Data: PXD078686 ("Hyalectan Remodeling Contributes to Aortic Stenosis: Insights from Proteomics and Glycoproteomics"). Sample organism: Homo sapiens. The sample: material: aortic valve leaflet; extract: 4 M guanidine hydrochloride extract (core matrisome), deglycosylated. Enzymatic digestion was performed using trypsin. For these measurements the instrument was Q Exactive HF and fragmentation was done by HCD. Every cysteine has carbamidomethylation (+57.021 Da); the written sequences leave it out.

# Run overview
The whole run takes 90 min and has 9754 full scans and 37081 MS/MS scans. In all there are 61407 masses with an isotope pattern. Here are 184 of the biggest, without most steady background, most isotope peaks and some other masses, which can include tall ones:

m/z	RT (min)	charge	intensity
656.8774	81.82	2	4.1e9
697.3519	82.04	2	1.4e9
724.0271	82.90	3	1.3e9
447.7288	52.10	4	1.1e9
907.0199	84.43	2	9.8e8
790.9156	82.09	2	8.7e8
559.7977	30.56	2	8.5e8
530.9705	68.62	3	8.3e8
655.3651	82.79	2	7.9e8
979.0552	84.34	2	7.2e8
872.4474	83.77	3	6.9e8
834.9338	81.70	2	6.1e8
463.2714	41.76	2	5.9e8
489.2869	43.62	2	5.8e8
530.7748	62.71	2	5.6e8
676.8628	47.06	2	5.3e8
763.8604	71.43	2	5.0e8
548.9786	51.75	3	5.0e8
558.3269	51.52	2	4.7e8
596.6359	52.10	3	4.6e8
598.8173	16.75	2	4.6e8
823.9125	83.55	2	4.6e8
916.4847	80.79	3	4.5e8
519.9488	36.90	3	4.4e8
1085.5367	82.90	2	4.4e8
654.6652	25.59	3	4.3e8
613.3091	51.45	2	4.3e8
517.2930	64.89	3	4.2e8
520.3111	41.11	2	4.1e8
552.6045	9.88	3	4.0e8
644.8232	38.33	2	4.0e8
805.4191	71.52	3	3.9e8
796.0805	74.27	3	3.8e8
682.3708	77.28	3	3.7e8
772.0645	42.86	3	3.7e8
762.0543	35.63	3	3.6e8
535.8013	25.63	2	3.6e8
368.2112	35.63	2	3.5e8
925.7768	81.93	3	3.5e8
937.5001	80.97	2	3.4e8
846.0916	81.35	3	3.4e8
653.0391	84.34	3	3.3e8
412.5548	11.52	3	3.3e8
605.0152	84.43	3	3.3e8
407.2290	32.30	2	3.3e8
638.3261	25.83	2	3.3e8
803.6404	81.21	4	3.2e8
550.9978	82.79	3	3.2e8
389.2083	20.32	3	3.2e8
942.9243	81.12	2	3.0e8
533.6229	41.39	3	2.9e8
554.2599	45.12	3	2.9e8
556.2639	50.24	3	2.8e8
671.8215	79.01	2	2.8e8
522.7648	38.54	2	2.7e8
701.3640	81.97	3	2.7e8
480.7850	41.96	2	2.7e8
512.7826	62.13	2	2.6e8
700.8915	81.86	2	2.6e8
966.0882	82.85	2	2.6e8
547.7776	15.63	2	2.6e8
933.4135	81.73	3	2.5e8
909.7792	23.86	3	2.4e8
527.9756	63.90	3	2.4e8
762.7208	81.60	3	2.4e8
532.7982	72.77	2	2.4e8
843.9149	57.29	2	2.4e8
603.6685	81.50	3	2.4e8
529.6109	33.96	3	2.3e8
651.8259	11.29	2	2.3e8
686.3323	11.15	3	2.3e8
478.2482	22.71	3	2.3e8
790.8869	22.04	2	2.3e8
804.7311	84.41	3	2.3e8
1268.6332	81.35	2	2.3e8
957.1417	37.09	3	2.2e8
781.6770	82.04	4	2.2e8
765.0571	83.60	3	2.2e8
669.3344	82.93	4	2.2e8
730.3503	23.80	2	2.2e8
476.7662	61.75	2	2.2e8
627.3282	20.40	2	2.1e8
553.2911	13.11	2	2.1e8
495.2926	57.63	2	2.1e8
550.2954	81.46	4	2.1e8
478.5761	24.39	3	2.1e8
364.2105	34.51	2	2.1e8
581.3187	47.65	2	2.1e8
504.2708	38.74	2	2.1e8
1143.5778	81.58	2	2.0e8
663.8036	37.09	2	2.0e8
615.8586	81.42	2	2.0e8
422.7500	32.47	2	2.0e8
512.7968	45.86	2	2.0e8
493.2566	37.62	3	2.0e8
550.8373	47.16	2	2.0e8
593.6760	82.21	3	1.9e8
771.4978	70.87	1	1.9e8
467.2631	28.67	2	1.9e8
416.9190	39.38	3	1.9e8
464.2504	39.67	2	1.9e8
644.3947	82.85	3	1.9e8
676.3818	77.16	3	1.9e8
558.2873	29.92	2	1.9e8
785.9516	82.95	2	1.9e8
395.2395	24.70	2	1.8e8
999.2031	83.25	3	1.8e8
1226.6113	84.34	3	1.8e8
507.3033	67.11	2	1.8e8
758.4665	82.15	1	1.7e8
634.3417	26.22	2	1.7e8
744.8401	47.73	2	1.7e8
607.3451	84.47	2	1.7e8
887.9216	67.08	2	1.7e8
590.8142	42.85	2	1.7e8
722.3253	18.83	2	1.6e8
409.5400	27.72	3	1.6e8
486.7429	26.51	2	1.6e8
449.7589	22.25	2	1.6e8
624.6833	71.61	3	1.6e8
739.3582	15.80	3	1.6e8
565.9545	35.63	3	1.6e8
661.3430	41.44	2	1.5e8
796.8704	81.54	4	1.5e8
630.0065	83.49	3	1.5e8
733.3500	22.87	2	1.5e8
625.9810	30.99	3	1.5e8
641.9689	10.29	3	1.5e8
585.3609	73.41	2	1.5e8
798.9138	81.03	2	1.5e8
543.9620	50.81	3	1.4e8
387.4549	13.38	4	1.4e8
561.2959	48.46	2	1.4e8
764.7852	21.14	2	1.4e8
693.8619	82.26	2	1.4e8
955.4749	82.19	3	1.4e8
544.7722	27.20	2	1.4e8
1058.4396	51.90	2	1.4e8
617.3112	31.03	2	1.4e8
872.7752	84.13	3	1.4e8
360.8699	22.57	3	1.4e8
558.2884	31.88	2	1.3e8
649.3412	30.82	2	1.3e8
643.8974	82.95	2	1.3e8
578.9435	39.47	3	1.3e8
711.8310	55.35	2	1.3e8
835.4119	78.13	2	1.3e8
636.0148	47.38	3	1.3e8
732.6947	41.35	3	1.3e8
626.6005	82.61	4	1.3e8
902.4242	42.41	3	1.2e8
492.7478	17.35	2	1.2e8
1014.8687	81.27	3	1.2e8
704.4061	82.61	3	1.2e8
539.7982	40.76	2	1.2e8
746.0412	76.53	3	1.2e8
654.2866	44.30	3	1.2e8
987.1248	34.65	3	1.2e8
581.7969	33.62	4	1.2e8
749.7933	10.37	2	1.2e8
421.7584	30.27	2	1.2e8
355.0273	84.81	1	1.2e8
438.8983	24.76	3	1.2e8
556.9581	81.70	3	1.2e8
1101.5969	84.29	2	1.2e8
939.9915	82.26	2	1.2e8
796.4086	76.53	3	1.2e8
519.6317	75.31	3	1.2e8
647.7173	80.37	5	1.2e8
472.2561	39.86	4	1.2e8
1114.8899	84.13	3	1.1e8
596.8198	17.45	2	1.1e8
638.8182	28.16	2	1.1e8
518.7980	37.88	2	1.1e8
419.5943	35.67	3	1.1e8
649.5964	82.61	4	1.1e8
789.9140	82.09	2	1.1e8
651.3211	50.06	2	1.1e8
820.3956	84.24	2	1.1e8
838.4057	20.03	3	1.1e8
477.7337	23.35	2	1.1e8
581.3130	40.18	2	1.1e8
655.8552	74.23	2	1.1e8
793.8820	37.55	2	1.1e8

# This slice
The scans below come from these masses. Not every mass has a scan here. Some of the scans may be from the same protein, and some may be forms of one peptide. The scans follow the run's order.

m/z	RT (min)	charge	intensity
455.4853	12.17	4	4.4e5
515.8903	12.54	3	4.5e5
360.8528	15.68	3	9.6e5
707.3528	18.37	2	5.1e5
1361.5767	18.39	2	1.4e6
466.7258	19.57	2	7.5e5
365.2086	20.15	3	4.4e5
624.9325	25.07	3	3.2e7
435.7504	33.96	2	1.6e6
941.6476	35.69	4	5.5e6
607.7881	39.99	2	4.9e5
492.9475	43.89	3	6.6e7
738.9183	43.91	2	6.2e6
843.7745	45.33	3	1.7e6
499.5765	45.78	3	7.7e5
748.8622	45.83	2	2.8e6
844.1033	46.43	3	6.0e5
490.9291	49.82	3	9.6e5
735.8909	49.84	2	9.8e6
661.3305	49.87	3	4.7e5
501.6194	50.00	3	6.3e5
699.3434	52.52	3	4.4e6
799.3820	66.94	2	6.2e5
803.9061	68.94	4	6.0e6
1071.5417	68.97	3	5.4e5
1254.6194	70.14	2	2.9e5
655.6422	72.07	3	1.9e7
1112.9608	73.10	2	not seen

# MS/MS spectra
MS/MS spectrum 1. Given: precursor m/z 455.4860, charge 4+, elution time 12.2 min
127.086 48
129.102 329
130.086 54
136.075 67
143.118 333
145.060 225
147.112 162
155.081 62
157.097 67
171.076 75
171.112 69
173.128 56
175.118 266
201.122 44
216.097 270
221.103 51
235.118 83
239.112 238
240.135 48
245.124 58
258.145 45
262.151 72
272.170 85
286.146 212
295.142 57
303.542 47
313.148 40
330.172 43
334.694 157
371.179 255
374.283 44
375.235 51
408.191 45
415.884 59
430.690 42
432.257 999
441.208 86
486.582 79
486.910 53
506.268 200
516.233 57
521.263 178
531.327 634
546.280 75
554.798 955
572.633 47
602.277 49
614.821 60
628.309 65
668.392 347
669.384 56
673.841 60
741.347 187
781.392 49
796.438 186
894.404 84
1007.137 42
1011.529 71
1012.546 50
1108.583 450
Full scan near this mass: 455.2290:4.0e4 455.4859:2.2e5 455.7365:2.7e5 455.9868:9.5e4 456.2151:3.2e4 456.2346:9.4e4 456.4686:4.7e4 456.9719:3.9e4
Labelled peaks:
m/z 175.118: y1
m/z 262.151: y2
m/z 375.235: y3
m/z 432.257: y4
m/z 531.327: y5
m/z 668.392: y6
m/z 334.694: y6^2
m/z 796.438: y7
m/z 1011.529: y9
m/z 506.268: y9^2
m/z 1108.583: y10
m/z 554.798: y10^2
m/z 415.884: y11^3
m/z 673.841: y12^2
m/z 781.392: y14^2
m/z 521.263: y14^3
m/z 145.060: b2
m/z 258.145: b3
m/z 245.124: y2-NH3
m/z 546.280: y10-NH3^2
m/z 614.821: y11-NH3^2
m/z 240.135: b3-H2O
m/z 129.102: internal VG-CO
m/z 143.118: internal GL-CO
m/z 157.097: internal VG
m/z 171.112: internal GL
m/z 173.128: internal LS-CO
m/z 201.122: internal LS
m/z 216.097: internal SQ
m/z 221.103: internal TH-H2O
m/z 235.118: internal HP
m/z 239.112: internal TH
m/z 295.142: internal PSQ-H2O
m/z 313.148: internal PSQ
m/z 441.208: internal PSQQ
Suggested sequence: SGLSQTHPSQQHVGLSR, probability 0.99

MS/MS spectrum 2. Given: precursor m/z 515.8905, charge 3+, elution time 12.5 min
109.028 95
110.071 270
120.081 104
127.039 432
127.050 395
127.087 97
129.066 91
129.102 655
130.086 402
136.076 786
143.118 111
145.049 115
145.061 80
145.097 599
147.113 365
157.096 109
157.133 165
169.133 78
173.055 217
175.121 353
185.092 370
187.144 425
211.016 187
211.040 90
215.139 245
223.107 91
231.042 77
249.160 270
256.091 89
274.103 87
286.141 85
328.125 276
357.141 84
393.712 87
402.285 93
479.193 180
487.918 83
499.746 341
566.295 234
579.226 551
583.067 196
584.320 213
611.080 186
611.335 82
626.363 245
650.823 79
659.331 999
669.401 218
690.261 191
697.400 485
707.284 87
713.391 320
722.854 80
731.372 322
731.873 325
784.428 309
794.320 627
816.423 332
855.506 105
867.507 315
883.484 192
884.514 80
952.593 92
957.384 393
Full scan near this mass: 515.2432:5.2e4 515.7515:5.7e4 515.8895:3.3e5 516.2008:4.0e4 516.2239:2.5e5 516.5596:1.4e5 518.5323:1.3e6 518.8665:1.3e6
Labelled peaks:
m/z 328.125: y3
m/z 579.226: y6
m/z 707.284: y7
m/z 794.320: y8
m/z 957.384: y9
m/z 479.193: y9^2
m/z 173.055: b2
m/z 274.103: b3
m/z 127.050: y2-H2O^2
m/z 690.261: y7-NH3
m/z 256.091: b3-H2O
m/z 357.141: b4-H2O
m/z 145.061: a2
m/z 110.071: Imm-H
m/z 136.076: Imm-Y
Suggested sequence: GDTTTLYSQGGHGHD, probability 0.99

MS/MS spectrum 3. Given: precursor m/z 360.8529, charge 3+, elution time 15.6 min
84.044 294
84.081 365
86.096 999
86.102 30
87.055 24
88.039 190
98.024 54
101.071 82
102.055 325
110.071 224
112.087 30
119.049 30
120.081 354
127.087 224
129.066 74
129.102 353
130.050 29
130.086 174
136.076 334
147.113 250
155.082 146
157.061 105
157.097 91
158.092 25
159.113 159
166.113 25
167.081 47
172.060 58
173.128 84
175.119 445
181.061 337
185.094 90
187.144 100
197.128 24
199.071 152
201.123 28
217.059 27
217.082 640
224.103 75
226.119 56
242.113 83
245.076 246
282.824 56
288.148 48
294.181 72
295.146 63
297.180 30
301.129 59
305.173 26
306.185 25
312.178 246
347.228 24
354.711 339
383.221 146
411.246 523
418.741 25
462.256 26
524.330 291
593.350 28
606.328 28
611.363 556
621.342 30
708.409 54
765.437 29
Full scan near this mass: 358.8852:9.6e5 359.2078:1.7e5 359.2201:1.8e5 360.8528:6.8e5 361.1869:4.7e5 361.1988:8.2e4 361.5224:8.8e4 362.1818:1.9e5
Labelled peaks:
m/z 175.119: y1
m/z 312.178: y2
m/z 411.246: y3
m/z 524.330: y4
m/z 611.363: y5
m/z 306.185: y5^2
m/z 708.409: y6
m/z 354.711: y6^2
m/z 765.437: y7
m/z 383.221: y7^2
m/z 418.741: y8^2
m/z 245.076: b2
m/z 158.092: y1-NH3
m/z 593.350: y5-H2O
m/z 297.180: y5-H2O^2
m/z 88.039: a1
m/z 217.082: a2
m/z 101.071: internal AG-CO
m/z 127.087: internal GP-CO
m/z 129.066: internal AG
m/z 155.082: internal GP
m/z 157.097: internal PS-CO
m/z 167.081: internal PS-H2O
m/z 173.128: internal SI-CO
m/z 185.094: internal PS
m/z 201.123: internal SI
m/z 224.103: internal GPS-H2O
m/z 226.119: internal AGP
m/z 242.113: internal GPS
m/z 84.044: Imm-E-H2O
m/z 86.096: Imm-L/I
m/z 102.055: Imm-E
m/z 110.071: Imm-H
m/z 112.087: Imm-R-NH3
Suggested sequence: DEAGPSIVHR, probability 0.99

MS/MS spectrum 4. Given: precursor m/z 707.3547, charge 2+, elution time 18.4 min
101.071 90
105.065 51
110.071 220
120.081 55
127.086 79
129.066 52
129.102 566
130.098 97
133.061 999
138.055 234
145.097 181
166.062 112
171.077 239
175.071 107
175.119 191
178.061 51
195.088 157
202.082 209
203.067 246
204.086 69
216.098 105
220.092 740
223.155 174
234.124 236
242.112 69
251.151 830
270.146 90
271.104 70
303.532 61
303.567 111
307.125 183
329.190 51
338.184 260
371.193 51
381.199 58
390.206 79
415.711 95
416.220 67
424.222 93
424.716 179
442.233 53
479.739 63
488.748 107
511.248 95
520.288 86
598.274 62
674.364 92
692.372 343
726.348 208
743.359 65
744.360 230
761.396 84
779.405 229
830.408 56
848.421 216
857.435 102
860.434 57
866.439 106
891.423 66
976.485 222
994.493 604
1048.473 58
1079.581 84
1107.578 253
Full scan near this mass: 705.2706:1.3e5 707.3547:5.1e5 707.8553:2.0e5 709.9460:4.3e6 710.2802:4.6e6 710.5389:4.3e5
Labelled peaks:
m/z 133.061: y1
m/z 220.092: y2
m/z 307.125: y3
m/z 251.151: b2
m/z 520.288: b5
m/z 692.372: b7
m/z 779.405: b8
m/z 390.206: b8^2
m/z 866.439: b9
m/z 994.493: b10
m/z 1107.578: b11
m/z 202.082: y2-H2O
m/z 203.067: y2-NH3
m/z 674.364: b7-H2O
m/z 761.396: b8-H2O
m/z 381.199: b8-H2O^2
m/z 848.421: b9-H2O
m/z 424.716: b9-H2O^2
m/z 976.485: b10-H2O
m/z 488.748: b10-H2O^2
m/z 223.155: a2
m/z 1079.581: a11
m/z 175.071: internal SS
m/z 216.098: internal SQ
m/z 270.146: internal PTA
m/z 371.193: internal PTAT
m/z 442.233: internal PTATA
m/z 101.071: Imm-Q
m/z 110.071: Imm-H
Suggested sequence: LHPTATASSQLSSN, probability 0.99

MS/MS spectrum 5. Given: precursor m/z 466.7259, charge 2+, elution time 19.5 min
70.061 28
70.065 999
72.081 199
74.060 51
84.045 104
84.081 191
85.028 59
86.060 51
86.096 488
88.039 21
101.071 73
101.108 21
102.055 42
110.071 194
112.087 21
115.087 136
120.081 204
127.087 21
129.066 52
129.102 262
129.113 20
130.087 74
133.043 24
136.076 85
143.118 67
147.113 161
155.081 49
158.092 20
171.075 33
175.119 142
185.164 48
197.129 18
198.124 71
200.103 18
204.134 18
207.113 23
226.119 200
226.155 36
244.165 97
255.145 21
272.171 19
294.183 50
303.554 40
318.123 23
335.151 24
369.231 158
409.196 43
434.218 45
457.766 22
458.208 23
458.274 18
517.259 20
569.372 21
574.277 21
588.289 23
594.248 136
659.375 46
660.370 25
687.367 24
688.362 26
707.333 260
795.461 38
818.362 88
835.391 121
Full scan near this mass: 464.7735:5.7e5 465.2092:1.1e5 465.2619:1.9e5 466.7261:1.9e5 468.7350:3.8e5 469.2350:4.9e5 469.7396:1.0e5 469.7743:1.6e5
Labelled peaks:
m/z 175.119: y1
m/z 335.151: y2
m/z 434.218: y3
m/z 594.248: y4
m/z 707.333: y5
m/z 835.391: y6
m/z 226.119: b2
m/z 158.092: y1-NH3
m/z 318.123: y2-NH3
m/z 818.362: y6-NH3
m/z 198.124: a2
m/z 458.208: precursor-NH3^2
m/z 70.065: Imm-P
m/z 72.081: Imm-V
m/z 84.045: Imm-Q-NH3
m/z 86.096: Imm-L/I
m/z 101.071: Imm-Q
m/z 112.087: Imm-R-NH3
m/z 129.113: Imm-R
m/z 133.043: Imm-C(cam)
Suggested sequence: PQLCVCR, probability 0.99

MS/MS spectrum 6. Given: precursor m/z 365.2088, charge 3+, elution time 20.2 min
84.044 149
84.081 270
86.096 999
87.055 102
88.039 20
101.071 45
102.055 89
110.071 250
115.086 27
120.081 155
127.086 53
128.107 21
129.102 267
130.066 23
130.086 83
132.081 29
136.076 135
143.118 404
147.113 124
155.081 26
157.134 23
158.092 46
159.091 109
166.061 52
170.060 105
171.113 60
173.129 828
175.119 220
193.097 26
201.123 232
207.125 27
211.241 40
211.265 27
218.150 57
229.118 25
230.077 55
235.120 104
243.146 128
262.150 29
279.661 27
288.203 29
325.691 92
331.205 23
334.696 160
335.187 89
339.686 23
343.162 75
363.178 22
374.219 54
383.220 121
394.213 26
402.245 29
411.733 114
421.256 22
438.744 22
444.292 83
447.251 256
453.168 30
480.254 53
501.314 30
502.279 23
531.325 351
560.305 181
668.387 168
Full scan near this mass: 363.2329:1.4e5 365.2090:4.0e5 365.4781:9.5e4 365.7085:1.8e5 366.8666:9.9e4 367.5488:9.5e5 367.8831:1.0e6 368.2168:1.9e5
Labelled peaks:
m/z 175.119: y1
m/z 331.205: y3
m/z 444.292: y4
m/z 531.325: y5
m/z 668.387: y6
m/z 334.696: y6^2
m/z 383.220: y7^2
m/z 411.733: y8^2
m/z 447.251: y9^2
m/z 201.123: b2
m/z 158.092: y1-NH3
m/z 325.691: y6-H2O^2
m/z 374.219: y7-H2O^2
m/z 173.129: a2
m/z 127.086: internal GP-CO
m/z 155.081: internal GP
m/z 207.125: internal PH-CO
m/z 235.120: internal PH
m/z 363.178: internal AGPH
m/z 86.096: Imm-L/I
m/z 110.071: Imm-H
Suggested sequence: SLAGPHSIVGR, probability 0.99

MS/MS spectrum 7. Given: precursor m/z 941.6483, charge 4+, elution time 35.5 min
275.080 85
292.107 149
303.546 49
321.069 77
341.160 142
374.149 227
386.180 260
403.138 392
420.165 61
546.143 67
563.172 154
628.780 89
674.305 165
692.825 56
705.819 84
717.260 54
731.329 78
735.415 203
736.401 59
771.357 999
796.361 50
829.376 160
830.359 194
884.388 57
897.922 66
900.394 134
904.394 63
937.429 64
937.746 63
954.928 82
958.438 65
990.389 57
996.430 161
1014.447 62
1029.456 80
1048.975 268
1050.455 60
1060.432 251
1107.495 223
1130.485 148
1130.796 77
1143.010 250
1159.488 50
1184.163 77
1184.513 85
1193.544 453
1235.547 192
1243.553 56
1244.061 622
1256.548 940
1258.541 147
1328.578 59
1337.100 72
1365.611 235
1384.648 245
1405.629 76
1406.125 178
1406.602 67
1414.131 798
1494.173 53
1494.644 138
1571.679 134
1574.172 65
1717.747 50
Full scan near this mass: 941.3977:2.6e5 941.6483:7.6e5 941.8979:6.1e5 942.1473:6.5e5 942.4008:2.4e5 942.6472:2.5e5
Labelled peaks:
m/z 674.305: y5
m/z 771.357: y6
m/z 386.180: y6^2
m/z 900.394: y7
m/z 1060.432: y8
m/z 1159.488: y9
m/z 1256.548: y10
m/z 628.780: y10^2
m/z 1384.648: y11
m/z 692.825: y11^2
m/z 829.376: y13^2
m/z 897.922: y14^2
m/z 954.928: y15^2
m/z 1048.975: y17^2
m/z 1494.644: y25^2
m/z 1130.796: y29^3
m/z 1184.163: y30^3
m/z 374.149: b3
m/z 1328.578: y22-H2O^2
m/z 1405.629: y24-H2O^2
m/z 1406.125: y24-NH3^2
m/z 275.080: internal CGG
m/z 321.069: internal CC
m/z 403.138: internal CQN
Suggested sequence: NVCGGQCCPGW[Trp->Kynurenin]TTANSTNHCIKPVCEPPCQNR, probability 0.35

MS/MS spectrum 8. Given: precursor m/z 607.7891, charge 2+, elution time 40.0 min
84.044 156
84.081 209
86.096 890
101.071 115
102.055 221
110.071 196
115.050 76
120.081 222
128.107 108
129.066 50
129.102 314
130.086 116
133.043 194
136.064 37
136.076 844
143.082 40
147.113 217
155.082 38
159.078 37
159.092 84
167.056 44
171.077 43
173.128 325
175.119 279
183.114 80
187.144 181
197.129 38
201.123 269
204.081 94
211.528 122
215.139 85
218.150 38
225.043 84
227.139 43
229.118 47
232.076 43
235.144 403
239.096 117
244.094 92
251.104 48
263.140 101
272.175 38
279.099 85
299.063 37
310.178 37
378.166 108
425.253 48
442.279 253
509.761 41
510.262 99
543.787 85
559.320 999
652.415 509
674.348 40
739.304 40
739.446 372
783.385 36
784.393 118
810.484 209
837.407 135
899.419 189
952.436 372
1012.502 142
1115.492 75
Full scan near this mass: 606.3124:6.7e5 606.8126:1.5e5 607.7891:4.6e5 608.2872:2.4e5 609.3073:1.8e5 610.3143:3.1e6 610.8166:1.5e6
Labelled peaks:
m/z 175.119: y1
m/z 559.320: y5
m/z 674.348: y6
m/z 837.407: y7
m/z 952.436: y8
m/z 1115.492: y9
m/z 263.140: b2
m/z 378.166: b3
m/z 235.144: a2
m/z 86.096: Imm-L/I
m/z 136.076: Imm-Y
Suggested sequence: VYDYDPSSLR, probability 0.99

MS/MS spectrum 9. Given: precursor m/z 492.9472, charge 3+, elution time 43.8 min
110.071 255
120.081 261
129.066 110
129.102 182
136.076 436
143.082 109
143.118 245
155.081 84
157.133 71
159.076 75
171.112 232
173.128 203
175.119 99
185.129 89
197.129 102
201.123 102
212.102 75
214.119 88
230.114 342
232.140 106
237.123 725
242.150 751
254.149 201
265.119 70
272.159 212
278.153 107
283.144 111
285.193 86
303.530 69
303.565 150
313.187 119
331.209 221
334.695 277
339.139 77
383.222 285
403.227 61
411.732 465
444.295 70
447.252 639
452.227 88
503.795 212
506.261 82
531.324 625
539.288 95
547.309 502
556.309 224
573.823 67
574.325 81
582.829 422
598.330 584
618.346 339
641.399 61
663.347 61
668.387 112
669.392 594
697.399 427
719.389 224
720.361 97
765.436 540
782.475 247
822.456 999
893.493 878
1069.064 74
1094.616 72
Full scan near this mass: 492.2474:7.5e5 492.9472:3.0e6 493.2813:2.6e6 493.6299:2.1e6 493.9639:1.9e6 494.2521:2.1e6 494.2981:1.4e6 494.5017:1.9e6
Compared with scan 6, this peptide measures about 383.22 Da heavier. Shared peaks include that scan's y3, y4, y5, y6, y6^2, y7^2, y8^2 and y9^2.
Labelled peaks:
m/z 175.119: y1
m/z 232.140: y2
m/z 331.209: y3
m/z 444.295: y4
m/z 531.324: y5
m/z 668.387: y6
m/z 334.695: y6^2
m/z 765.436: y7
m/z 383.222: y7^2
m/z 822.456: y8
m/z 411.732: y8^2
m/z 893.493: y9
m/z 447.252: y9^2
m/z 503.795: y10^2
m/z 547.309: y11^2
m/z 582.829: y12^2
m/z 618.346: y13^2
m/z 129.066: b2
m/z 242.150: b3
m/z 313.187: b4
m/z 573.823: b13^2
m/z 285.193: a4
m/z 143.082: internal AA
m/z 143.118: internal GL-CO
m/z 155.081: internal GP
m/z 157.133: internal LA-CO
m/z 159.076: internal AS
m/z 171.112: internal GL
m/z 173.128: internal SL-CO
m/z 185.129: internal LA
m/z 201.123: internal SL
m/z 212.102: internal AAS-H2O
m/z 230.114: internal AAS
m/z 254.149: internal ASL-H2O
m/z 272.159: internal ASL
m/z 110.071: Imm-H
m/z 574.325: b13^2 isotope
Suggested sequence: AGLAASLAGPHSIVGR, probability 0.99
Probably mixed in: KGLEQLLVGGSHLK [z=3] - b5 556.309, y6 598.330, b6 669.392, y7 697.399, b7 782.475

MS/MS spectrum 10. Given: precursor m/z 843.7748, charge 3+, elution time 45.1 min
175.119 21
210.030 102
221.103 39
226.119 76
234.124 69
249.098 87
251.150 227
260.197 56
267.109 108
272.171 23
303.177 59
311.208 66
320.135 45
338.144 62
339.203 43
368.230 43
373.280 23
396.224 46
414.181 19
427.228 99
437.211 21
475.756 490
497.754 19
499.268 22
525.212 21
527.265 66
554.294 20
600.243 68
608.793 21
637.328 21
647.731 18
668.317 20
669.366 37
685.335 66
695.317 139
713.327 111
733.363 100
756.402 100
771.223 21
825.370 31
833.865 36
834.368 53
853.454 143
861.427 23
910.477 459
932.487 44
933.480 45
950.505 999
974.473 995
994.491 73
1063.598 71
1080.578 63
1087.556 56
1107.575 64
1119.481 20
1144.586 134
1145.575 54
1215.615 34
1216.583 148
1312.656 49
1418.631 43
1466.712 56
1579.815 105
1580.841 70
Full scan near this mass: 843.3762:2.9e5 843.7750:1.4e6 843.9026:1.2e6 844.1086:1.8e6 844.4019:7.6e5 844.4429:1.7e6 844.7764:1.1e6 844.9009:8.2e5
Against scan 4, this peptide measures about 1115.61 Da heavier. Recurring here: that scan's b2, b10 and b11.
Labelled peaks:
m/z 175.119: y1
m/z 303.177: y2
m/z 756.402: y7
m/z 853.454: y8
m/z 427.228: y8^2
m/z 950.505: y9
m/z 475.756: y9^2
m/z 1063.598: y10
m/z 251.150: b2
m/z 994.491: b10
m/z 497.754: b10^2
m/z 1107.575: b11
m/z 554.294: b11^2
m/z 1466.712: b15
m/z 1579.815: b16
m/z 932.487: y9-H2O
m/z 933.480: y9-NH3
m/z 910.477: y18-H2O^2
m/z 396.224: internal NALP
Suggested sequence: LHPTATASSQLSSNALPPGPGLEQR, probability 0.90

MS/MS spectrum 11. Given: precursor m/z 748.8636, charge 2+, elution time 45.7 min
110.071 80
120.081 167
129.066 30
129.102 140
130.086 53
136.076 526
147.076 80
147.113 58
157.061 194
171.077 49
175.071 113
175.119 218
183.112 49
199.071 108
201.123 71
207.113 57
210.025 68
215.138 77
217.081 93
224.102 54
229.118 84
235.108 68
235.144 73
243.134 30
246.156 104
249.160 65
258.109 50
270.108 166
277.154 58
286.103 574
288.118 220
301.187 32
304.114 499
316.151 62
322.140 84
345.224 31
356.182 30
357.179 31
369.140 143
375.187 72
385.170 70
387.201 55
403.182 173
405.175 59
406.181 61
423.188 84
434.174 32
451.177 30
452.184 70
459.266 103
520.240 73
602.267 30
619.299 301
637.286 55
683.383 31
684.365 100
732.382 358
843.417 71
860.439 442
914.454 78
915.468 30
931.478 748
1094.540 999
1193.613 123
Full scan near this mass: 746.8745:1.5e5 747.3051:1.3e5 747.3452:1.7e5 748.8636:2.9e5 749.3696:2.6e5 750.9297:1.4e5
Labelled peaks:
m/z 175.119: y1
m/z 246.156: y2
m/z 345.224: y3
m/z 459.266: y4
m/z 619.299: y5
m/z 732.382: y6
m/z 860.439: y7
m/z 931.478: y8
m/z 1094.540: y9
m/z 1193.613: y10
m/z 175.071: b2
m/z 304.114: b3
m/z 403.182: b4
m/z 637.286: b6
m/z 602.267: y5-NH3
m/z 843.417: y7-NH3
m/z 914.454: y8-NH3
m/z 157.061: b2-H2O
m/z 286.103: b3-H2O
m/z 385.170: b4-H2O
m/z 147.076: a2
m/z 375.187: a4
m/z 199.071: internal SE-H2O
m/z 201.123: internal EV-CO
m/z 207.113: internal YA-CO
m/z 217.081: internal SE
m/z 229.118: internal EV
m/z 235.108: internal YA
m/z 316.151: internal SEV
m/z 136.076: Imm-Y
Suggested sequence: SSEVYAQLCNVAR, probability 0.99

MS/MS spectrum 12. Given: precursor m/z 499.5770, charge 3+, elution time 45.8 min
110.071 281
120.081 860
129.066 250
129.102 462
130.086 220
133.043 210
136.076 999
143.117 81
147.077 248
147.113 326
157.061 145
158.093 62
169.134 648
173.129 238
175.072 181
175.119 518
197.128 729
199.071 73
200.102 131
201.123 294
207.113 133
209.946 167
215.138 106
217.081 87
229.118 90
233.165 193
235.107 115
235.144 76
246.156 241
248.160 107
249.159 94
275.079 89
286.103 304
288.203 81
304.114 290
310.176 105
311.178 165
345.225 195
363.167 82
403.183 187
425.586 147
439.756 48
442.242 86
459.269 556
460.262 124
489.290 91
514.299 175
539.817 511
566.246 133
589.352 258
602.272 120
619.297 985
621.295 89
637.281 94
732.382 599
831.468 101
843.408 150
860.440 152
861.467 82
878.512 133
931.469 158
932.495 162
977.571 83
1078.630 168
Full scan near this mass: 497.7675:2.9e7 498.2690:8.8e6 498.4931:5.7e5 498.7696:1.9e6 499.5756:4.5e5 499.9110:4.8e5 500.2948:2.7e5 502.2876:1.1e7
The same neutral mass as scan 11, in a different charge state and at about the same time. The peaks in common include scan 11's b6, y1, y2, y3, y4, y5, y6 and y7.
Labelled peaks:
m/z 175.119: y1
m/z 246.156: y2
m/z 345.225: y3
m/z 459.269: y4
m/z 619.297: y5
m/z 732.382: y6
m/z 860.440: y7
m/z 175.072: b2
m/z 304.114: b3
m/z 403.183: b4
m/z 566.246: b5
m/z 637.281: b6
m/z 158.093: y1-NH3
m/z 442.242: y4-NH3
m/z 602.272: y5-NH3
m/z 843.408: y7-NH3
m/z 157.061: b2-H2O
m/z 286.103: b3-H2O
m/z 147.077: a2
m/z 199.071: internal SE-H2O
m/z 200.102: internal AQ
m/z 201.123: internal EV-CO
m/z 207.113: internal YA-CO
m/z 217.081: internal SE
m/z 229.118: internal EV
m/z 235.107: internal YA
m/z 275.079: internal CN
m/z 363.167: internal YAQ
m/z 133.043: Imm-C(cam)
m/z 136.076: Imm-Y
Suggested sequence: SSEVYAQLCNVAR, probability 0.99

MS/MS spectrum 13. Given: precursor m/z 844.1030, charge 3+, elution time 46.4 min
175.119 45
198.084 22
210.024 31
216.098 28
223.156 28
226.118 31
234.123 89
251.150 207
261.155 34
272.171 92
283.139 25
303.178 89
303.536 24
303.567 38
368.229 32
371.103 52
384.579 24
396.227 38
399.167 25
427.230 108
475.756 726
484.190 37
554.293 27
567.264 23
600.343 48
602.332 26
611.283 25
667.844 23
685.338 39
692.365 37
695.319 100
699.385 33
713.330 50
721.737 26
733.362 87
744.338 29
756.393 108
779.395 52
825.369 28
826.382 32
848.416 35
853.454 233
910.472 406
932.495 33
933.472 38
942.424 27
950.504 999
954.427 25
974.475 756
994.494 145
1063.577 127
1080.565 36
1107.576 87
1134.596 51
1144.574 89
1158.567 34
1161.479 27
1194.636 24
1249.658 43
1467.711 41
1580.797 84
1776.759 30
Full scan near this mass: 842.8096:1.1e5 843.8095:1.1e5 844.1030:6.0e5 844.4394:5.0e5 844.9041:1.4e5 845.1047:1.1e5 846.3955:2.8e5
Compared with scan 10, the neutral mass is about 0.98 Da heavier. Recurring here: scan 10's y1, y2, y7, y8, y8^2, y9, y9^2 and y10. Shifted by that mass: scan 10's b15 to 1467.711, b16 to 1580.797.
Labelled peaks:
m/z 175.119: y1
m/z 303.178: y2
m/z 602.332: y5
m/z 699.385: y6
m/z 756.393: y7
m/z 853.454: y8
m/z 427.230: y8^2
m/z 950.504: y9
m/z 475.756: y9^2
m/z 1063.577: y10
m/z 1249.658: y12
m/z 251.150: b2
m/z 692.365: b7
m/z 779.395: b8
m/z 994.494: b10
m/z 1107.576: b11
m/z 554.293: b11^2
m/z 1467.711: b15
m/z 1580.797: b16
m/z 932.495: y9-H2O
m/z 933.472: y9-NH3
m/z 848.416: b9-H2O
m/z 223.156: a2
m/z 216.098: internal SQ
Suggested sequence: LHPTATASSQLSSN[Deamidated]ALPPGPGLEQR, probability 0.95

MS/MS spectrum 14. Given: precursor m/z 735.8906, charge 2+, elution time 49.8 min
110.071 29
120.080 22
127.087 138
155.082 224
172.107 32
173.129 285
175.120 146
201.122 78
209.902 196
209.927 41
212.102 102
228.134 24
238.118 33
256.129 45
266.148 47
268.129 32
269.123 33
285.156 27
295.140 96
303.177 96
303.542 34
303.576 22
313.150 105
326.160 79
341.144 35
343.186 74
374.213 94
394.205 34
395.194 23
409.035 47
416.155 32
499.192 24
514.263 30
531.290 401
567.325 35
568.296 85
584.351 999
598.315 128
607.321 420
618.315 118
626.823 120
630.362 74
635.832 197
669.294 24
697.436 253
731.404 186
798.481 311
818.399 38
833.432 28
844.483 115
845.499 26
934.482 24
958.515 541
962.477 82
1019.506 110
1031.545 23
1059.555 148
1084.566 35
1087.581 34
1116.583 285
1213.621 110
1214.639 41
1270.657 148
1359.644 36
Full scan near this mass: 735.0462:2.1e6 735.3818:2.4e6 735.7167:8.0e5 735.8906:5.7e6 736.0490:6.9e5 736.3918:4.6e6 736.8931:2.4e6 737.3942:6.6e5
Labelled peaks:
m/z 175.120: y1
m/z 303.177: y2
m/z 374.213: y3
m/z 584.351: y5
m/z 697.436: y6
m/z 798.481: y7
m/z 958.515: y8
m/z 1059.555: y9
m/z 1116.583: y10
m/z 607.321: y11^2
m/z 1270.657: y12
m/z 635.832: y12^2
m/z 201.122: b2
m/z 567.325: y5-NH3
m/z 598.315: y11-H2O^2
m/z 626.823: y12-H2O^2
m/z 394.205: b5-H2O
m/z 173.129: a2
m/z 127.087: internal GP-CO
m/z 155.082: internal GP
m/z 212.102: internal GPG
m/z 238.118: internal PGT-H2O
m/z 256.129: internal PGT
m/z 313.150: internal GPGT
Suggested sequence: SLGPGTCTLPLAQR, probability 0.99

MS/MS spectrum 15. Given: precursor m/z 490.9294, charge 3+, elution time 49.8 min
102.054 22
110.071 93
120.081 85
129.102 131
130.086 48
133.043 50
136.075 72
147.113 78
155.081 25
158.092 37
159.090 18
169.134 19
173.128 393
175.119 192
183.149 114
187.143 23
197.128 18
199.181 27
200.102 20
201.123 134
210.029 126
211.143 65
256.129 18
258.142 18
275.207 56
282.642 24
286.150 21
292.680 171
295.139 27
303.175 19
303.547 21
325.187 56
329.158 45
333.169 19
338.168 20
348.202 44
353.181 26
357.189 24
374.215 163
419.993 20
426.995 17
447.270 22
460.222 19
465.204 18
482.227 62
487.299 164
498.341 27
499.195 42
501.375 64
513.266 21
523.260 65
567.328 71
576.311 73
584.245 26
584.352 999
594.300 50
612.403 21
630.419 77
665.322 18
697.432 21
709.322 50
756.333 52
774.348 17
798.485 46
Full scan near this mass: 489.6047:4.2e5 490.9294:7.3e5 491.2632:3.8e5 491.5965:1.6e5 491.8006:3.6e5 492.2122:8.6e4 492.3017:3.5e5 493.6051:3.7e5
Same neutral mass as scan 14, in a different charge state and at about the same time. The peaks in common include that scan's b2, y1, y2, y3, y5, y6 and y7.
Labelled peaks:
m/z 175.119: y1
m/z 303.175: y2
m/z 374.215: y3
m/z 487.299: y4
m/z 584.352: y5
m/z 292.680: y5^2
m/z 697.432: y6
m/z 798.485: y7
m/z 201.123: b2
m/z 258.142: b3
m/z 513.266: b6
m/z 774.348: b8
m/z 158.092: y1-NH3
m/z 286.150: y2-NH3
m/z 357.189: y3-NH3
m/z 567.328: y5-NH3
m/z 756.333: b8-H2O
m/z 173.128: a2
m/z 155.081: internal GP
m/z 183.149: internal LP-CO
m/z 200.102: internal AQ
m/z 211.143: internal LP
m/z 256.129: internal PGT
m/z 325.187: internal LGPG
m/z 133.043: Imm-C(cam)
Suggested sequence: SLGPGTCTLPLAQR, probability 0.99

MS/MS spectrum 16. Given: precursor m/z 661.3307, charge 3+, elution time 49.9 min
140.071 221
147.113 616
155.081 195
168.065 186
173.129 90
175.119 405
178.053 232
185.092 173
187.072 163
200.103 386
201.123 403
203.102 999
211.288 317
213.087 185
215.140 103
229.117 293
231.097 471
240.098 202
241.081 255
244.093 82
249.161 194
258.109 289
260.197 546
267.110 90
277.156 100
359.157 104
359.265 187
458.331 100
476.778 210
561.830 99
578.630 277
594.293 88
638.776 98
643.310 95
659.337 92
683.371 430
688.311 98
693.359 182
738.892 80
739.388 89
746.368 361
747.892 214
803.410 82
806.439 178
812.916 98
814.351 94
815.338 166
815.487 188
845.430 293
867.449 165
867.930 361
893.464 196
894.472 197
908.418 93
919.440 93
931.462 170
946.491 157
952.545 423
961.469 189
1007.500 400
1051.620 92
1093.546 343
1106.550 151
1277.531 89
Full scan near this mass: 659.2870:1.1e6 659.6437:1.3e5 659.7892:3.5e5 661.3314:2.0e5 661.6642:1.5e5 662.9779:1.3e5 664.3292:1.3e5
Labelled peaks:
m/z 147.113: y1
m/z 260.197: y2
m/z 359.265: y3
m/z 458.331: y4
m/z 815.487: y7
m/z 952.545: y8
m/z 476.778: y8^2
m/z 1051.620: y9
m/z 561.830: y10^2
m/z 683.371: y13^2
m/z 747.892: y14^2
m/z 231.097: b2
m/z 359.157: b3
m/z 738.892: y14-H2O^2
m/z 739.388: y14-NH3^2
m/z 803.410: y15-H2O^2
m/z 867.930: y16-NH3^2
m/z 213.087: b2-H2O
m/z 203.102: a2
m/z 240.098: internal GEA-H2O
m/z 244.093: internal EGG
m/z 258.109: internal GEA
Suggested sequence: TEQEEGGEAVHEVEVVIK, probability 0.99

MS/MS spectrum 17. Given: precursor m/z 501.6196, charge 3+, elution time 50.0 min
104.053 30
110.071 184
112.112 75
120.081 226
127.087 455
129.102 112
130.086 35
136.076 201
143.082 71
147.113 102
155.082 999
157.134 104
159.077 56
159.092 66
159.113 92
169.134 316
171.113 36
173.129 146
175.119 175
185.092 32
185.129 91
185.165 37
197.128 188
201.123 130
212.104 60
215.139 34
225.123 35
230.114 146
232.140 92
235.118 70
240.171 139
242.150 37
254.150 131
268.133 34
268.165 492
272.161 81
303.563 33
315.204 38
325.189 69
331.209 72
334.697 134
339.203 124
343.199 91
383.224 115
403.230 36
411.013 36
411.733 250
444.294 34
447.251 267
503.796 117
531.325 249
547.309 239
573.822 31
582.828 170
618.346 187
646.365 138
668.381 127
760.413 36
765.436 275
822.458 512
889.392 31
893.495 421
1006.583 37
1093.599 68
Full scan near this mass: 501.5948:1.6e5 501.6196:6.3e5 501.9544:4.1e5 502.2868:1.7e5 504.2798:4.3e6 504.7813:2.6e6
Against scan 9, the neutral mass is about 26.02 Da heavier. Recurring here: that scan's y8, y8^2, y9, y9^2, y10^2, y11^2, y12^2 and y13^2. Moved by the same mass: scan 9's b2 to 155.082, b3 to 268.165, b4 to 339.203.
Labelled peaks:
m/z 175.119: y1
m/z 232.140: y2
m/z 331.209: y3
m/z 444.294: y4
m/z 531.325: y5
m/z 668.381: y6
m/z 334.697: y6^2
m/z 765.436: y7
m/z 383.224: y7^2
m/z 822.458: y8
m/z 411.733: y8^2
m/z 893.495: y9
m/z 447.251: y9^2
m/z 1006.583: y10
m/z 503.796: y10^2
m/z 547.309: y11^2
m/z 582.828: y12^2
m/z 618.346: y13^2
m/z 155.082: b2
m/z 268.165: b3
m/z 339.203: b4
m/z 573.822: y12-H2O^2
m/z 127.087: a2
m/z 240.171: a3
m/z 143.082: internal AA
m/z 157.134: internal LA-CO
m/z 159.077: internal AS
m/z 171.113: internal GL
m/z 173.129: internal SL-CO
m/z 185.129: internal LA
m/z 201.123: internal SL
m/z 212.104: internal AAS-H2O
m/z 230.114: internal AAS
m/z 235.118: internal PH
m/z 242.150: internal GLA
m/z 254.150: internal ASL-H2O
m/z 272.161: internal ASL
m/z 343.199: internal LAAS
m/z 110.071: Imm-H
Suggested sequence: [Delta:H(2)C(2)]-AGLAASLAGPHSIVGR, probability 0.90

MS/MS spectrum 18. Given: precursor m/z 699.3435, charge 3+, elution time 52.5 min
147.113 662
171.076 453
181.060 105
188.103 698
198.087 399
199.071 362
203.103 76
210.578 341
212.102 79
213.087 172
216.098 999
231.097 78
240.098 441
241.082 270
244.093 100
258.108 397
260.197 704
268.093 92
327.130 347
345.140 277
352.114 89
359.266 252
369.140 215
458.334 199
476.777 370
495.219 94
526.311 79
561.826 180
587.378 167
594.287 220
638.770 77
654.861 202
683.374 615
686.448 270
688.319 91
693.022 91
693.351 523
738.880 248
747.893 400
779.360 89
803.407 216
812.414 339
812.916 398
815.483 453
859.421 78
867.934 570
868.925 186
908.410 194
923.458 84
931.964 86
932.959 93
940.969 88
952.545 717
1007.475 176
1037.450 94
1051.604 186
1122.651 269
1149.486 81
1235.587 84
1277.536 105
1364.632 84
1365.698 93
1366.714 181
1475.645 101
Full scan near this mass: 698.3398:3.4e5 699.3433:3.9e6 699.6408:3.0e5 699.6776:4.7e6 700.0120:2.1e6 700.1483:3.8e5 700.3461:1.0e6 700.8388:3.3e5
Relative to scan 16, this peptide measures about 114.04 Da heavier. Shared peaks include scan 16's y3, y4, y7, y8, y8^2, y10^2, y13^2 and y14^2. Moved by the same mass: scan 16's b2 to 345.140 (b3 here).
Labelled peaks:
m/z 147.113: y1
m/z 260.197: y2
m/z 359.266: y3
m/z 458.334: y4
m/z 587.378: y5
m/z 686.448: y6
m/z 815.483: y7
m/z 952.545: y8
m/z 476.777: y8^2
m/z 526.311: y9^2
m/z 1122.651: y10
m/z 561.826: y10^2
m/z 654.861: y12^2
m/z 683.374: y13^2
m/z 747.893: y14^2
m/z 812.414: y15^2
m/z 940.969: y17^2
m/z 216.098: b2
m/z 345.140: b3
m/z 803.407: y15-H2O^2
m/z 867.934: y16-NH3^2
m/z 931.964: y17-H2O^2
m/z 198.087: b2-H2O
m/z 199.071: b2-NH3
m/z 327.130: b3-H2O
m/z 188.103: a2
m/z 203.103: internal TE-CO
m/z 213.087: internal TE-H2O
m/z 231.097: internal TE
m/z 240.098: internal EQ-H2O
m/z 244.093: internal EGG
m/z 258.108: internal EQ
m/z 495.219: internal HEVE
m/z 812.916: y15^2 isotope
Suggested sequence: NTEQEEGGEAVHEVEVVIK, probability 0.99

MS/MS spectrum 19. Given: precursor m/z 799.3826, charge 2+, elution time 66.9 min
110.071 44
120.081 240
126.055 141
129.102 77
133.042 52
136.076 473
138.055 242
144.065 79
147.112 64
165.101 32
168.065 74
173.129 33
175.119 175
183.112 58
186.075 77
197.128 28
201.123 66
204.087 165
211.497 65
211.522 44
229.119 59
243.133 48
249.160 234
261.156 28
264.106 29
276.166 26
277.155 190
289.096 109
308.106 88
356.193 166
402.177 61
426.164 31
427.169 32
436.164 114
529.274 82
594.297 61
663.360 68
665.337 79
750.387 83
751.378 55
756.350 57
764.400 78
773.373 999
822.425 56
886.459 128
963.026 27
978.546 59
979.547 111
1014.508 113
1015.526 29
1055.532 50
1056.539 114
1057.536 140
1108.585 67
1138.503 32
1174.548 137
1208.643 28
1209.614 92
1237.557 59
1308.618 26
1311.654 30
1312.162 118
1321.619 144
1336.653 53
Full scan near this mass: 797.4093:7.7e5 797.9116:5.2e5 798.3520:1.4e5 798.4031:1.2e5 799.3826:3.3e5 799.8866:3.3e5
Labelled peaks:
m/z 175.119: y1
m/z 773.373: y7
m/z 886.459: y8
m/z 1014.508: y9
m/z 1174.548: y10
m/z 1321.619: y11
m/z 277.155: b2
m/z 756.350: y7-NH3
m/z 249.160: a2
m/z 289.096: internal CQ
m/z 308.106: internal FC
m/z 436.164: internal FCQ
m/z 120.081: Imm-F
m/z 133.042: Imm-C(cam)
m/z 136.076: Imm-Y
Suggested sequence: IYFCQIPCLNGGR, probability 0.99

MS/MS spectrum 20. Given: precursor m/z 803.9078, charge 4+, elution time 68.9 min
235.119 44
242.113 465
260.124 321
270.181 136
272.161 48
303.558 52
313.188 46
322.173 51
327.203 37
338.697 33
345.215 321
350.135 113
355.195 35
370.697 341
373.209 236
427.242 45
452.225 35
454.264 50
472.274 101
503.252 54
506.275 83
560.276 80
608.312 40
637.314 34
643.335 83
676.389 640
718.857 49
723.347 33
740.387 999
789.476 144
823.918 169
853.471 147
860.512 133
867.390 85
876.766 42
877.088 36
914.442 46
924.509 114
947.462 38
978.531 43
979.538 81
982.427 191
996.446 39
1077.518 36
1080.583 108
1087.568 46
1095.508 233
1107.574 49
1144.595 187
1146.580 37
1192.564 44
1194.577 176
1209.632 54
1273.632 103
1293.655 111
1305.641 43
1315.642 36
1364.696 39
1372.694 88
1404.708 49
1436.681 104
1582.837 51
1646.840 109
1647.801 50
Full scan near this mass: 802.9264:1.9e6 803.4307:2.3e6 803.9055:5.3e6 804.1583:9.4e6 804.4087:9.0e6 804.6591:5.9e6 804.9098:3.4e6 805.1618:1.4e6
Labelled peaks:
m/z 506.275: y4
m/z 643.335: y5
m/z 322.173: y5^2
m/z 740.387: y6
m/z 370.697: y6^2
m/z 853.471: y7
m/z 427.242: y7^2
m/z 924.509: y8
m/z 1087.568: y9
m/z 1144.595: y10
m/z 1273.632: y11
m/z 637.314: y11^2
m/z 1436.681: y12
m/z 718.857: y12^2
m/z 1646.840: y14
m/z 823.918: y14^2
m/z 876.766: y24^3
m/z 914.442: y25^3
m/z 947.462: y26^3
m/z 260.124: b3
m/z 373.209: b4
m/z 472.274: b5
m/z 676.389: y6-CH4SO
m/z 723.347: y6-NH3
m/z 338.697: y6-CH4SO^2
m/z 789.476: y7-CH4SO
m/z 860.512: y8-CH4SO
m/z 1209.632: y11-CH4SO
m/z 1372.694: y12-CH4SO
m/z 1582.837: y14-CH4SO
m/z 1305.641: y24-H2O^2
m/z 242.113: b3-H2O
m/z 355.195: b4-H2O
m/z 454.264: b5-H2O
m/z 345.215: a4
m/z 235.119: internal PH
m/z 270.181: internal GIV
m/z 272.161: internal TGI
m/z 350.135: internal YEG
m/z 452.225: internal VTHN
m/z 503.252: internal PIYE
Suggested sequence: TTGIVLDSGDGVTHNVPIYEGYALPHAIM[Oxidation]R, probability 0.90

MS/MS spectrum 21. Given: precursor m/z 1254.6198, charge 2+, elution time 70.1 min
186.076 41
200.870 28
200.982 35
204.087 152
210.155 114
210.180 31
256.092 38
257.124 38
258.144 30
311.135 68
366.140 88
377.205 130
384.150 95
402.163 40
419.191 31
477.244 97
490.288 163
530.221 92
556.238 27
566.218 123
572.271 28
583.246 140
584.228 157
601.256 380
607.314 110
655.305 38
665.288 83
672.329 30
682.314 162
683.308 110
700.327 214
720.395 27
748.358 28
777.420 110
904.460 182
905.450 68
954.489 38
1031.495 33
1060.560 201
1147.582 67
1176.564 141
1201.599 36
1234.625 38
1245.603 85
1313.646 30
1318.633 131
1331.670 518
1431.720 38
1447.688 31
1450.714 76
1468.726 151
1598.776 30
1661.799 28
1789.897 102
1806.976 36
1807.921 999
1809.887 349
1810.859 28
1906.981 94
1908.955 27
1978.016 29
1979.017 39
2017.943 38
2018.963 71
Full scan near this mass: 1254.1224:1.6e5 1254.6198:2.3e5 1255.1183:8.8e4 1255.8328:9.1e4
Labelled peaks:
m/z 377.205: y3
m/z 490.288: y4
m/z 1598.776: y14
m/z 954.489: y17^2
m/z 1979.017: y18
m/z 402.163: b4
m/z 530.221: b5
m/z 601.256: b6
m/z 700.327: b7
m/z 1176.564: b11
m/z 1447.688: b14
m/z 2018.963: b19
m/z 258.144: y2-H2O
m/z 256.092: b3-H2O
m/z 384.150: b4-H2O
m/z 583.246: b6-H2O
m/z 584.228: b6-NH3
m/z 682.314: b7-H2O
m/z 683.308: b7-NH3
m/z 672.329: a7
m/z 1245.603: precursor-H2O^2
m/z 477.244: internal PLEH
Suggested sequence: DGTQQAVPLEHPSSPW[Trp->Kynurenin]GLNLTEK, probability 0.35

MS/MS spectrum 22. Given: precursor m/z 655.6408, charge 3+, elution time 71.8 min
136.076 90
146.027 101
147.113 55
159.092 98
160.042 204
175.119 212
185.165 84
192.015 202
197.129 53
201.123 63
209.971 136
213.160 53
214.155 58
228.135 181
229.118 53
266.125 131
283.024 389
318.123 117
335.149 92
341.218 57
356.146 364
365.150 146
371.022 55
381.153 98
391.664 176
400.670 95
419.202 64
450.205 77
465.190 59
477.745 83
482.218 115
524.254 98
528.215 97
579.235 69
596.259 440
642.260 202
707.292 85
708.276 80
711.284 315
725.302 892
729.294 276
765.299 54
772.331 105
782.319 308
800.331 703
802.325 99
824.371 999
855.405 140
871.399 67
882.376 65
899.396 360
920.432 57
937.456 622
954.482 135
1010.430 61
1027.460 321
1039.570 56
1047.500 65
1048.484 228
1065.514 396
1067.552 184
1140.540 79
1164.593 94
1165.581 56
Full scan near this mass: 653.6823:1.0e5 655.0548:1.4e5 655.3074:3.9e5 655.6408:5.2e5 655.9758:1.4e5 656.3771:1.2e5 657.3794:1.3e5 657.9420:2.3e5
Labelled peaks: none
Suggested sequence: unknown

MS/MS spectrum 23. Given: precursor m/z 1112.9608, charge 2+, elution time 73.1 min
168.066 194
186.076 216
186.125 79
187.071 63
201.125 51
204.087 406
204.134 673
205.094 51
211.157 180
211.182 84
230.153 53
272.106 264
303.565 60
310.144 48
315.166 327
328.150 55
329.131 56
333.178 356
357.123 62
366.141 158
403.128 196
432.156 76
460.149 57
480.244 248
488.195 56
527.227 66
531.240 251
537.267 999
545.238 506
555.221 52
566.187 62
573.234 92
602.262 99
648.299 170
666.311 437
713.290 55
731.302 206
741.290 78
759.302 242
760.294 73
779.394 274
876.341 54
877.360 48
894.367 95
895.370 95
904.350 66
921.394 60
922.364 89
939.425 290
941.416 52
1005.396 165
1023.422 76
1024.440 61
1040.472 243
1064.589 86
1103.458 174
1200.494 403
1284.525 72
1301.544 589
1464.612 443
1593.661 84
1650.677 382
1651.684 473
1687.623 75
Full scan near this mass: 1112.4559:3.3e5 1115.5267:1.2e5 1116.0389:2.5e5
Labelled peaks:
m/z 204.134: y2
m/z 333.178: y3
m/z 480.244: y4
m/z 537.267: y5
m/z 666.311: y6
m/z 779.394: y7
m/z 939.425: y8
m/z 1040.472: y9
m/z 1200.494: y10
m/z 1301.544: y11
m/z 1464.612: y12
m/z 1593.661: y13
m/z 1650.677: y14
m/z 1024.440: b9
m/z 186.125: y2-H2O
m/z 315.166: y3-H2O
m/z 648.299: y6-H2O
m/z 1284.525: y11-NH3
m/z 272.106: b2-NH3
m/z 1103.458: precursor-H2O^2
m/z 187.071: internal GE
m/z 1651.684: y14 isotope
Suggested sequence: CKDGLGEYTCTCLEGFEGK isolated at M+1, probability 0.90

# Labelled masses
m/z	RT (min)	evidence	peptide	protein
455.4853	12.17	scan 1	SGLSQTHPSQQHVGLSR	LTBP2
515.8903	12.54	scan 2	GDTTTLYSQGGHGHD	LTBP2
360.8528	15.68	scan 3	DEAGPSIVHR	ACTA2 (or a close relative)
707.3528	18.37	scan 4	LHPTATASSQLSSN	LTBP2
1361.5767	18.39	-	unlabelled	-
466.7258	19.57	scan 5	PQLCVCR	LTBP2
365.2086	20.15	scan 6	SLAGPHSIVGR	SOD3
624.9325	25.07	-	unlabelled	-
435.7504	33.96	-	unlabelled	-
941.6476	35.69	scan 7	NVCGGQCCPGW[Trp->Kynurenin]TTANSTNHCIKPVCEPPCQNR (only a guess)	LTBP2, if the peptide is right
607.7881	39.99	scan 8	VYDYDPSSLR	SPP2
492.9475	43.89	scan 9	AGLAASLAGPHSIVGR	SOD3
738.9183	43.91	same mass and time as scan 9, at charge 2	AGLAASLAGPHSIVGR	SOD3
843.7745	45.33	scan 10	LHPTATASSQLSSNALPPGPGLEQR	LTBP2
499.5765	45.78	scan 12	SSEVYAQLCNVAR	LTBP2
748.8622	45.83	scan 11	SSEVYAQLCNVAR	LTBP2
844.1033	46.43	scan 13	LHPTATASSQLSSN[Deamidated]ALPPGPGLEQR	LTBP2
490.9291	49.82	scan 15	SLGPGTCTLPLAQR	LTBP2
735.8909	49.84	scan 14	SLGPGTCTLPLAQR	LTBP2
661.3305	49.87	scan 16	TEQEEGGEAVHEVEVVIK	F10
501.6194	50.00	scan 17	[Delta:H(2)C(2)]-AGLAASLAGPHSIVGR	SOD3
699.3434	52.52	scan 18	NTEQEEGGEAVHEVEVVIK	F10
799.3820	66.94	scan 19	IYFCQIPCLNGGR	LTBP2
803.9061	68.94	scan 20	TTGIVLDSGDGVTHNVPIYEGYALPHAIM[Oxidation]R	ACTA2 (or a close relative)
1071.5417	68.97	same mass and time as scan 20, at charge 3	TTGIVLDSGDGVTHNVPIYEGYALPHAIM[Oxidation]R	ACTA2 (or a close relative)
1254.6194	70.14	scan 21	DGTQQAVPLEHPSSPW[Trp->Kynurenin]GLNLTEK (only a guess)	LTBP2, if the peptide is right
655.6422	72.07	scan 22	unlabelled	-
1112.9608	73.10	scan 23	CKDGLGEYTCTCLEGFEGK isolated at M+1	F10

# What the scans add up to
- Scans 1, 2, 4, 5, 10, 11, 12, 13, 14, 15 and 19: 8 peptides of Latent-transforming growth factor beta-binding protein 2 (LTBP2, Q14767). These scans cover residues 204-210, 280-296, 300-324, 376-390, 397-409, 677-690 and 1628-1640 of its 1821 residues. Scans 7 and 21 may belong here too.
- Scans 3 and 20: 2 peptides of Actin, aortic smooth muscle (ACTA2, P62736). These scans cover residues 150-179 and 365-374 of its 377 residues. Each could also come from a close relative.
- Scans 6, 9 and 17: 2 peptides of Extracellular superoxide dismutase [Cu-Zn] (SOD3, P08294). These scans cover residues 161-176 of its 240 residues.
- Scans 16, 18 and 23: 3 peptides of Coagulation factor X (F10, P00742). These scans cover residues 101-119 and 292-310 of its 488 residues.